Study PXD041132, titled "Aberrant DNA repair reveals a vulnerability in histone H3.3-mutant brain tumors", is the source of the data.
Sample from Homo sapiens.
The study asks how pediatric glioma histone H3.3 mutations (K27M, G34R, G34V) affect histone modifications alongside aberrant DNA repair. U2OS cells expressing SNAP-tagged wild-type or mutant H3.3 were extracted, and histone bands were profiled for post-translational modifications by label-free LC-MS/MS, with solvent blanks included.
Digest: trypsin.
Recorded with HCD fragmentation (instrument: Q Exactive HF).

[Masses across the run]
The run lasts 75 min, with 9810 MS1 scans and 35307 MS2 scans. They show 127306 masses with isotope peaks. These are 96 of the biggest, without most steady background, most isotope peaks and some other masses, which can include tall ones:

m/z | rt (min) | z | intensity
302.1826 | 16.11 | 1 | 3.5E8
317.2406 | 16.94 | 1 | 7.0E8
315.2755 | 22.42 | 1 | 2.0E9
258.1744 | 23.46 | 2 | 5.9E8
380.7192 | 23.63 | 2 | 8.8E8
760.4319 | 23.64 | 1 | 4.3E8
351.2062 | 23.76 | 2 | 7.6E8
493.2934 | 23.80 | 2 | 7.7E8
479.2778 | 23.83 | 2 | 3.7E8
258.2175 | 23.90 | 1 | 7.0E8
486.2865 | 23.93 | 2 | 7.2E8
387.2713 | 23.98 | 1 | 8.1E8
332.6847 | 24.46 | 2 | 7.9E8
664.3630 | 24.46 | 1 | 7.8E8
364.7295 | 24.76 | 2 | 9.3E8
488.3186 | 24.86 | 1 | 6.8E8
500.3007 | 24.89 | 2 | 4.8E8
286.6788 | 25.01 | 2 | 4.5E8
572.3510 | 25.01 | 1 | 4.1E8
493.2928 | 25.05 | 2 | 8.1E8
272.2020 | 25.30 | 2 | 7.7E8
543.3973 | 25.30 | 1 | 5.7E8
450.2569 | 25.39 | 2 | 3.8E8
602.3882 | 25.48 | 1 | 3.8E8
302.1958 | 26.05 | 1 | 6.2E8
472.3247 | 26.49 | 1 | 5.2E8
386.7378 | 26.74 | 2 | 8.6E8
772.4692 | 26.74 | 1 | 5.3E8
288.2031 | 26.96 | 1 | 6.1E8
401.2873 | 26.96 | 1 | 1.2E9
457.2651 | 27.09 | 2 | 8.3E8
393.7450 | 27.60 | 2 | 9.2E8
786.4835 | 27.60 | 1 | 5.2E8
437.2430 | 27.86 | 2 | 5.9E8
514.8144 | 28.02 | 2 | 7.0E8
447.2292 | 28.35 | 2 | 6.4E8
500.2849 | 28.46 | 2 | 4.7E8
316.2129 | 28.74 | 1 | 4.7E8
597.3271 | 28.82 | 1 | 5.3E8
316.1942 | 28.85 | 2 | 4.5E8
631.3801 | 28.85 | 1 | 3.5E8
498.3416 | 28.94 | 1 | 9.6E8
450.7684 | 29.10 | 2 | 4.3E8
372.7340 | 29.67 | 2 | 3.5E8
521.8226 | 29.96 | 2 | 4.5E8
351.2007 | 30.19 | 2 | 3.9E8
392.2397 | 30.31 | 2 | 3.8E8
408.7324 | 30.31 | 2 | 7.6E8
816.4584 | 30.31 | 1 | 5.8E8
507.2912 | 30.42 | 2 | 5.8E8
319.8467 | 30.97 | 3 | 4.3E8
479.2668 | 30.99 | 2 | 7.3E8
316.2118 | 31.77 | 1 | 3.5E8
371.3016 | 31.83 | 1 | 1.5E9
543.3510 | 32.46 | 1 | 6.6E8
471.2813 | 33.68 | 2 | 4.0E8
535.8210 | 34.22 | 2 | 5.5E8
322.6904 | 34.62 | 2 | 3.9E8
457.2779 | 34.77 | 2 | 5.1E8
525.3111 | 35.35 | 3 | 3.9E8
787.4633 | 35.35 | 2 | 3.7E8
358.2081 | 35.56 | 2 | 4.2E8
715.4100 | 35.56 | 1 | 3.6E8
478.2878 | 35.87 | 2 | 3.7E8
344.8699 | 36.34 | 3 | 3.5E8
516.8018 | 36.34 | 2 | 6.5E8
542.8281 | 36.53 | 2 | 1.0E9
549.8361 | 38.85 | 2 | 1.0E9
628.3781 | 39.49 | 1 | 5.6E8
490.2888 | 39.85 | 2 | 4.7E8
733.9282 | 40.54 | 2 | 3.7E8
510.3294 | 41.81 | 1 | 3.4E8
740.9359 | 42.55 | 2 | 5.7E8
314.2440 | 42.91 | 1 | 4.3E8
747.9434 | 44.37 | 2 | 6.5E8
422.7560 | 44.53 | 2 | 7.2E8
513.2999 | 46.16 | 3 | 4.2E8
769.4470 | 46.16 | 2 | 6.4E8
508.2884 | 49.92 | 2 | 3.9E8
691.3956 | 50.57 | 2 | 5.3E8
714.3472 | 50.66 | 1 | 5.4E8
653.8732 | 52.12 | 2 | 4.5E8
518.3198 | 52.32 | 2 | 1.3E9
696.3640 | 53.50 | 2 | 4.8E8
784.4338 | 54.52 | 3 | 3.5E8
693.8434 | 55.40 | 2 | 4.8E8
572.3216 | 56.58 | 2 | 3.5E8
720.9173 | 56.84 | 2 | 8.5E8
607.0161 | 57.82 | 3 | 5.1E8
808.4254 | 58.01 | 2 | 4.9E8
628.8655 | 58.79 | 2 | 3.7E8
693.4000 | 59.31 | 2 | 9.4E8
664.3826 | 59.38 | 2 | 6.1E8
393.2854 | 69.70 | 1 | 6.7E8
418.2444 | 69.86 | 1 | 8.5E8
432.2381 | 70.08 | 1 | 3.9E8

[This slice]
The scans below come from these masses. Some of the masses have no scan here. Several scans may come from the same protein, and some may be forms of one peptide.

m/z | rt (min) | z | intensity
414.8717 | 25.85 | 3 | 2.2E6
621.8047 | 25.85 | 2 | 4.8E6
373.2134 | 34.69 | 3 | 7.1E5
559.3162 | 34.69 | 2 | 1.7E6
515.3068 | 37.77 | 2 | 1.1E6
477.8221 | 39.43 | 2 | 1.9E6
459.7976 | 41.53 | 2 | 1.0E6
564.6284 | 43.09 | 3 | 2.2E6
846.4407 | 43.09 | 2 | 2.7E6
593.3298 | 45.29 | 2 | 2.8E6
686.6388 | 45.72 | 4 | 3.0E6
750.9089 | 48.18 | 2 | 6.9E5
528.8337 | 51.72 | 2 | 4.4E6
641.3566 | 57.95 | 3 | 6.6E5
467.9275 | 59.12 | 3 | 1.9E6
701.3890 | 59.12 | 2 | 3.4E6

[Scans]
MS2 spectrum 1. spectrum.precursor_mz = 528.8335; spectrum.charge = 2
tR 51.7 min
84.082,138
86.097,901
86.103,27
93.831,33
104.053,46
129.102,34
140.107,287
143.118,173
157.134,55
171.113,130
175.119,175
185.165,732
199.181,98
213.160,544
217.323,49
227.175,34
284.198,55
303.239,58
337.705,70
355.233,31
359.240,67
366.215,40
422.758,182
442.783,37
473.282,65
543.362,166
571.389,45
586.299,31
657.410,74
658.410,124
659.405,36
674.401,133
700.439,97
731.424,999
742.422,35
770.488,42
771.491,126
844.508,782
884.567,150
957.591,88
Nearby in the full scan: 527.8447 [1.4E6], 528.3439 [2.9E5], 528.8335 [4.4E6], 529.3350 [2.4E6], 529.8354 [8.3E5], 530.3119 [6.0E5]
What it could be:
1) VLLGMK[Propionyl]K[Propionyl]R	0.90
Fragment matches: 175.119 (y1), 359.240 (y2), 543.362 (y3), 674.401 (y4), 337.705 (y4++), 731.424 (y5), 366.215 (y5++), 844.508 (y6), 422.758 (y6++), 957.591 (y7), 213.160 (b2), 185.165 (a2), 143.118 (LG-CO internal), 171.113 (LG internal), 199.181 (LL-CO internal), 227.175 (LL internal), 284.198 (LLG internal), 86.097 (imm. L/I), 104.053 (imm. M)

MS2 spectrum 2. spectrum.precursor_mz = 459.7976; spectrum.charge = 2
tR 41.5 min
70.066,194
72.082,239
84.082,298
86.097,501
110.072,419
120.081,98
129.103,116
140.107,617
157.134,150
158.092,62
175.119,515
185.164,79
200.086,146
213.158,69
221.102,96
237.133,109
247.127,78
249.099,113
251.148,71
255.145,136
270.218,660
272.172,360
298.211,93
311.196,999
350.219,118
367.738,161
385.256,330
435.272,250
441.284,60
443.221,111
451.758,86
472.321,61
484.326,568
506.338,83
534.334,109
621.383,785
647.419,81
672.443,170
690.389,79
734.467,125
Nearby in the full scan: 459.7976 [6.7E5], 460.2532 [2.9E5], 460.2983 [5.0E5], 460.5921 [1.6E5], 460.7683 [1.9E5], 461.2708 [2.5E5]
What it could be:
1) K[Propionyl]LHVIPR	0.80
2) [Propionyl]-KLHVIPR	0.10
Localization is not certain.
Fragment matches for the first candidate: 175.119 (y1), 272.172 (y2), 385.256 (y3), 484.326 (y4), 621.383 (y5), 311.196 (y5++), 734.467 (y6), 367.738 (y6++), 298.211 (b2), 435.272 (b3), 647.419 (b5), 158.092 (y1-NH3), 255.145 (y2-NH3), 157.134 (a1), 270.218 (a2), 185.164 (VI-CO internal), 213.158 (VI internal), 237.133 (HV internal), 251.148 (LH internal), 350.219 (LHV internal), 70.066 (imm. P), 72.082 (imm. V), 86.097 (imm. L/I), 110.072 (imm. H)

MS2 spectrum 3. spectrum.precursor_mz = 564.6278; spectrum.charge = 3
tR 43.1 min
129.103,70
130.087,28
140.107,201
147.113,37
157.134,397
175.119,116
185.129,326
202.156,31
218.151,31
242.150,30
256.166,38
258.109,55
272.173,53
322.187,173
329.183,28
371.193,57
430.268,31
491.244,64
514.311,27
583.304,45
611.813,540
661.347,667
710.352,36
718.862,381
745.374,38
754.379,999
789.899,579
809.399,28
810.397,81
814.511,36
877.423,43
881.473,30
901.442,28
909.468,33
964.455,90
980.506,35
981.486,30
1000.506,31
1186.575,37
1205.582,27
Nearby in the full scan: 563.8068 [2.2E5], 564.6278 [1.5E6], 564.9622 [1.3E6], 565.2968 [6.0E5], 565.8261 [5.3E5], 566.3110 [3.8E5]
What it could be:
1) LAADVGK[Propionyl]SGTEREFR	0.90
Fragment matches: 175.119 (y1), 322.187 (y2), 981.486 (y8), 491.244 (y8++), 583.304 (y9++), 611.813 (y10++), 661.347 (y11++), 718.862 (y12++), 754.379 (y13++), 789.899 (y14++), 185.129 (b2), 256.166 (b3), 371.193 (b4), 877.423 (y7-NH3), 964.455 (y8-NH3), 710.352 (y12-NH3++), 745.374 (y13-H2O++), 157.134 (a2), 242.150 (GK[Propionyl] internal), 258.109 (AAD internal), 329.183 (GK[Propionyl]S internal)

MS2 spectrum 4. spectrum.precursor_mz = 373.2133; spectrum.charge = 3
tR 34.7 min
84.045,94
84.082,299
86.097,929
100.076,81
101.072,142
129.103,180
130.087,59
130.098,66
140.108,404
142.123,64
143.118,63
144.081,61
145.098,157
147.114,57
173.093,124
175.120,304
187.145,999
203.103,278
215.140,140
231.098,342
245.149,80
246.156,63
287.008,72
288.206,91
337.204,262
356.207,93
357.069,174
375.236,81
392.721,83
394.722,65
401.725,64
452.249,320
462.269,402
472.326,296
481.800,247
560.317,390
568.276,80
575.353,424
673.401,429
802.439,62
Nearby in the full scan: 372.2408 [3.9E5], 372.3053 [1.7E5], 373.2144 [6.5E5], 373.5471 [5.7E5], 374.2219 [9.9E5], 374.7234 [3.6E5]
What it could be:
1) TITELGEKAR	0.99
Fragment matches: 175.120 (y1), 246.156 (y2), 560.317 (y5), 673.401 (y6), 337.204 (y6++), 802.439 (y7), 401.725 (y7++), 452.249 (y8++), 215.140 (b2), 392.721 (y7-H2O++), 187.145 (a2), 203.103 (TE-CO internal), 231.098 (TE internal), 84.045 (imm. E-H2O), 84.082 (imm. K-NH3), 86.097 (imm. L/I)

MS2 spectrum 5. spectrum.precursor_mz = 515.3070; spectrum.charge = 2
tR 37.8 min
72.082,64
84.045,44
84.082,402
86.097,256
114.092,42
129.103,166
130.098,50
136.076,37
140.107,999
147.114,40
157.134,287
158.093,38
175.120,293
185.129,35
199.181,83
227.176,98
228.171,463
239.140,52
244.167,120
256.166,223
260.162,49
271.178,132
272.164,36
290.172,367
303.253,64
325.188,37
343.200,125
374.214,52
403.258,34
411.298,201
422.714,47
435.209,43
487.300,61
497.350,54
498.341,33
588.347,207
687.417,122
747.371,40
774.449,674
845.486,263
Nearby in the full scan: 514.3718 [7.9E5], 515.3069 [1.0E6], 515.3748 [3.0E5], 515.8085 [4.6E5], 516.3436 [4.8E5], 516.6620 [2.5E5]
What it could be:
1) K[Propionyl]ASVTIQAR	0.80
2) [Propionyl]-KASVTIQAR	0.10
Localization is not certain.
Fragment matches for the first candidate: 175.120 (y1), 374.214 (y3), 487.300 (y4), 588.347 (y5), 687.417 (y6), 774.449 (y7), 845.486 (y8), 256.166 (b2), 343.200 (b3), 272.164 (b5++), 158.093 (y1-NH3), 239.140 (b2-NH3), 325.188 (b3-H2O), 157.134 (a1), 228.171 (a2), 72.082 (imm. V), 84.045 (imm. Q-NH3), 86.097 (imm. L/I)

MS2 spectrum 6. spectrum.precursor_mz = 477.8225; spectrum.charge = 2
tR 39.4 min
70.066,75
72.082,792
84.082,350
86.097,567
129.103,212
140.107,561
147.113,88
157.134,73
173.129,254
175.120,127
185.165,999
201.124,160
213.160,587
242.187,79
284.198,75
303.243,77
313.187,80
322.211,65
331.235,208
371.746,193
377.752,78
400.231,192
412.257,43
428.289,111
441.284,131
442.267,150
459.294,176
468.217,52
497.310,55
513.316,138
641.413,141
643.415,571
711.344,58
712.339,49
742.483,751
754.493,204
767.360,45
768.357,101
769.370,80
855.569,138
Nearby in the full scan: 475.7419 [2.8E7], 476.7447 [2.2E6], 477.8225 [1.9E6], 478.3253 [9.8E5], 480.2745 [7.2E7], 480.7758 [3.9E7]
What it could be:
1) VLVK[Propionyl]QK[Propionyl]K	0.90
Fragment matches: 147.113 (y1), 331.235 (y2), 459.294 (y3), 643.415 (y4), 322.211 (y4++), 742.483 (y5), 371.746 (y5++), 855.569 (y6), 428.289 (y6++), 213.160 (b2), 129.103 (y1-H2O), 441.284 (y3-H2O), 442.267 (y3-NH3), 185.165 (a2), 284.198 (VK[Propionyl] internal), 313.187 (K[Propionyl]Q internal), 412.257 (VK[Propionyl]Q internal), 497.310 (K[Propionyl]QK[Propionyl] internal), 72.082 (imm. V), 84.082 (imm. K-NH3), 86.097 (imm. L/I)

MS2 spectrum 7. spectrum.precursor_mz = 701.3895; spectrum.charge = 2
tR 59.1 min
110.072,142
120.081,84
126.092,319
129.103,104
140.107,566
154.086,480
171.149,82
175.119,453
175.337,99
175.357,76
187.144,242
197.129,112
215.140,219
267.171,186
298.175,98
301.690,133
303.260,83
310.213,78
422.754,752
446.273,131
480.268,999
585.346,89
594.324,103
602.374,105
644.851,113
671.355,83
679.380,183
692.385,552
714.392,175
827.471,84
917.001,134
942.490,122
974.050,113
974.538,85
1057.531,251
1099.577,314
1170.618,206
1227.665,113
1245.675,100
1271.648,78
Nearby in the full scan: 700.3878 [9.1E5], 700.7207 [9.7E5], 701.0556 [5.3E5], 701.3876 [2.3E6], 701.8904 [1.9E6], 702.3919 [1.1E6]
What it could be:
1) LTLDDIERLASR	0.99
Fragment matches: 175.119 (y1), 446.273 (y4), 602.374 (y5), 422.754 (y7++), 480.268 (y8++), 594.324 (y10++), 644.851 (y11++), 215.140 (b2), 1227.665 (b11), 585.346 (y5-NH3), 714.392 (y6-NH3), 827.471 (y7-NH3), 1057.531 (y9-NH3), 1170.618 (y10-NH3), 197.129 (b2-H2O), 310.213 (b3-H2O), 187.144 (a2), 692.385 (p-H2O++)

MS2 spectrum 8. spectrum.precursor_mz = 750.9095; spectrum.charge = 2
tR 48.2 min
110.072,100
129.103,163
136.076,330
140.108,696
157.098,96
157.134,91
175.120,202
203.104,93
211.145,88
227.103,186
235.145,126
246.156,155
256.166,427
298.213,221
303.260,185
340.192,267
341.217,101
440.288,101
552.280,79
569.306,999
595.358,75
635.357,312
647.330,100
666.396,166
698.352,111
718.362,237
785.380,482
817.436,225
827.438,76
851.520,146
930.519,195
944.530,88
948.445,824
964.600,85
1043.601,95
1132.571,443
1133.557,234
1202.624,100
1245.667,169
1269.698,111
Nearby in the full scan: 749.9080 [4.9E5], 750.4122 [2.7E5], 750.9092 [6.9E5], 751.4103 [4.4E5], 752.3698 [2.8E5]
What it could be:
1) GVVIK[Propionyl]YSEPPEAR	0.90
Fragment matches: 175.120 (y1), 246.156 (y2), 569.306 (y5), 698.352 (y6), 785.380 (y7), 948.445 (y8), 1132.571 (y9), 1245.667 (y10), 157.098 (b2), 256.166 (b3), 552.280 (y5-NH3), 129.103 (a2), 227.103 (EP internal), 298.213 (IK[Propionyl] internal), 136.076 (imm. Y)

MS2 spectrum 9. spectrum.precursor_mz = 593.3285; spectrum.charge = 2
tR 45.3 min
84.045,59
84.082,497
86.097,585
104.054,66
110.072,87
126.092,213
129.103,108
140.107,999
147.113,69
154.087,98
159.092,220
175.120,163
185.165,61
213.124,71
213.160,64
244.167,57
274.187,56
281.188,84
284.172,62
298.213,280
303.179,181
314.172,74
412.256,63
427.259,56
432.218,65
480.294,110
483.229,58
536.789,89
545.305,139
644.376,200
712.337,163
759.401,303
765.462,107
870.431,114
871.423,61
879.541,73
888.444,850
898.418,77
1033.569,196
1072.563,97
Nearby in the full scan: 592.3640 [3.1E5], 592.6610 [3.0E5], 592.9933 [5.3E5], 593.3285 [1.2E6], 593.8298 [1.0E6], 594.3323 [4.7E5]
What it could be:
1) LK[Propionyl]EDVLEQR	0.90
Fragment matches: 175.120 (y1), 303.179 (y2), 432.218 (y3), 545.305 (y4), 644.376 (y5), 759.401 (y6), 888.444 (y7), 1072.563 (y8), 536.789 (y8++), 298.213 (b2), 427.259 (b3), 314.172 (y5-NH3++), 870.431 (y7-H2O), 871.423 (y7-NH3), 281.188 (b2-NH3), 185.165 (VL-CO internal), 213.160 (VL internal), 84.045 (imm. E-H2O), 86.097 (imm. L/I)

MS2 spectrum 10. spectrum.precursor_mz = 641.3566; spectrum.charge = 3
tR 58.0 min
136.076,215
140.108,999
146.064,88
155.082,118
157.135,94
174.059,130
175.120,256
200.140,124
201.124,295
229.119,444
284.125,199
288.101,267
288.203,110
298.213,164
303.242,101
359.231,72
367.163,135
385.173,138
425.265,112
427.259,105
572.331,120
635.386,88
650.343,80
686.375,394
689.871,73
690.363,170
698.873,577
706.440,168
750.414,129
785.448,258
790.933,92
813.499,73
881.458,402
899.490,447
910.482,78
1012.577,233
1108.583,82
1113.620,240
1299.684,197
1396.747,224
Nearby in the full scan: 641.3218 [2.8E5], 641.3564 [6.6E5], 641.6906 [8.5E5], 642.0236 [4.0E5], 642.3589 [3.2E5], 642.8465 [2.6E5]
What it could be:
1) VELK[Propionyl]PGETLNVNFHLR	0.90
Fragment matches: 175.120 (y1), 288.203 (y2), 425.265 (y3), 572.331 (y4), 686.375 (y5), 785.448 (y6), 899.490 (y7), 1012.577 (y8), 1113.620 (y9), 1299.684 (y11), 650.343 (y11++), 1396.747 (y12), 698.873 (y12++), 790.933 (y13++), 229.119 (b2), 910.482 (b8), 689.871 (y12-H2O++), 690.363 (y12-NH3++), 201.124 (a2), 155.082 (PG internal), 284.125 (PGE internal), 298.213 (LK[Propionyl] internal), 385.173 (PGET internal), 427.259 (ELK[Propionyl] internal)

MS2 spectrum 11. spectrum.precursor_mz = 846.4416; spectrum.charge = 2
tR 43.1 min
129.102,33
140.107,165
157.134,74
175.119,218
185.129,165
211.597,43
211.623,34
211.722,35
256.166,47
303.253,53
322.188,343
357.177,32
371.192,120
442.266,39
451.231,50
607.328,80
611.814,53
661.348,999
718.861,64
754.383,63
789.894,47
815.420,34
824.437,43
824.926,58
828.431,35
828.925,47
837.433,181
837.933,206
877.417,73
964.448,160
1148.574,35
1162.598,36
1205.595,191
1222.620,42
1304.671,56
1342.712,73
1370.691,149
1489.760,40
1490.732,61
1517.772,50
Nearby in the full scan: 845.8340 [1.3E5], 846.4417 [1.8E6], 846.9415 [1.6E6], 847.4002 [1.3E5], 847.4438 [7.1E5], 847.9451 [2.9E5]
The same neutral mass as scan 3, at another charge and at about the same time. Shared peaks include that scan's b4, y1, y2, y10++, y11++, y12++, y13++ and y14++.
What it could be:
1) LAADVGK[Propionyl]SGTEREFR	0.90
Fragment matches: 175.119 (y1), 322.188 (y2), 451.231 (y3), 607.328 (y4), 1222.620 (y10), 611.814 (y10++), 661.348 (y11++), 718.861 (y12++), 754.383 (y13++), 789.894 (y14++), 185.129 (b2), 256.166 (b3), 371.192 (b4), 1370.691 (b13), 1517.772 (b14), 877.417 (y7-NH3), 964.448 (y8-NH3), 1148.574 (y9-NH3), 1205.595 (y10-NH3), 1304.671 (y11-NH3), 1490.732 (y13-NH3), 157.134 (a2), 1489.760 (a14), 837.933 (p-NH3++), 357.177 (AADV internal)

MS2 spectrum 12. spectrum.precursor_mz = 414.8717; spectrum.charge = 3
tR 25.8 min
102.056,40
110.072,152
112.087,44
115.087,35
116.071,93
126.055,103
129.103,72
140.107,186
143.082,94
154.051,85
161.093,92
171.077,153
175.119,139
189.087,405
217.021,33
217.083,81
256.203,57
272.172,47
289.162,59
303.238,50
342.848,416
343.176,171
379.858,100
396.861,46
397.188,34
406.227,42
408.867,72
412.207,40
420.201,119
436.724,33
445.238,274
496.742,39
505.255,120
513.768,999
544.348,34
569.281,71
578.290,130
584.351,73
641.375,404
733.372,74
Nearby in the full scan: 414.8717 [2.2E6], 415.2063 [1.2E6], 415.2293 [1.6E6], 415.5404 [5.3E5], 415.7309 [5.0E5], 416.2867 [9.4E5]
What it could be:
1) SEHREK[Propionyl]MNR	0.90
Fragment matches: 175.119 (y1), 289.162 (y2), 420.201 (y3), 733.372 (y5), 445.238 (y6++), 513.768 (y7++), 342.848 (y7+++), 578.290 (y8++), 217.083 (b2), 412.207 (b6++), 436.724 (y6-NH3++), 505.255 (y7-NH3++), 569.281 (y8-H2O++), 189.087 (a2), 408.867 (p-H2O+++), 102.056 (imm. E), 110.072 (imm. H), 112.087 (imm. R-NH3)

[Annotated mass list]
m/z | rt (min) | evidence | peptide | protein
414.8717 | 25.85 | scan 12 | SEHREK[Propionyl]MNR | DLST
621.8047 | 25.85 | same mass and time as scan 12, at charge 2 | SEHREK[Propionyl]MNR | DLST
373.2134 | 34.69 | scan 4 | TITELGEKAR | DLST
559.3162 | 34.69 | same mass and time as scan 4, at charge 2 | TITELGEKAR | DLST
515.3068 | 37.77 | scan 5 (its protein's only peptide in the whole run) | K[Propionyl]ASVTIQAR (site uncertain) | CCDC6 (rests on one peptide)
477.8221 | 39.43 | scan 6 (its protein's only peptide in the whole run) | VLVK[Propionyl]QK[Propionyl]K | XRCC5 (rests on one peptide)
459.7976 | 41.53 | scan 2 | K[Propionyl]LHVIPR (site uncertain) | RRP9
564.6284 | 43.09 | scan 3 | LAADVGK[Propionyl]SGTEREFR | SLC25A6
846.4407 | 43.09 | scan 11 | LAADVGK[Propionyl]SGTEREFR | SLC25A6
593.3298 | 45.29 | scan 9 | LK[Propionyl]EDVLEQR | RRP9
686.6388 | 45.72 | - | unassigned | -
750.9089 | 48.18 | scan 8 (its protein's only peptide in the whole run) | GVVIK[Propionyl]YSEPPEAR | SNIP1 (rests on one peptide)
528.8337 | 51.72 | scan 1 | VLLGMK[Propionyl]K[Propionyl]R | NUDT1
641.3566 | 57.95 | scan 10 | VELK[Propionyl]PGETLNVNFHLR | C3 of Bos taurus, a contaminant
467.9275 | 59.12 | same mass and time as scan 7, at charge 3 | LTLDDIERLASR | UBL4A
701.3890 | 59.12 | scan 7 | LTLDDIERLASR | UBL4A

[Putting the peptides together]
- Scans 2 and 9: 2 peptides of U3 small nucleolar RNA-interacting protein 2 (RRP9, O43818). These scans cover residues 112-120 and 180-186 of its 475 residues.
- Scans 4 and 12: 2 peptides of Dihydrolipoyllysine-residue succinyltransferase component of 2-oxoglutarate dehydrogenase complex, mitochondrial (DLST, P36957). These scans cover residues 221-229 and 346-355 of its 453 residues.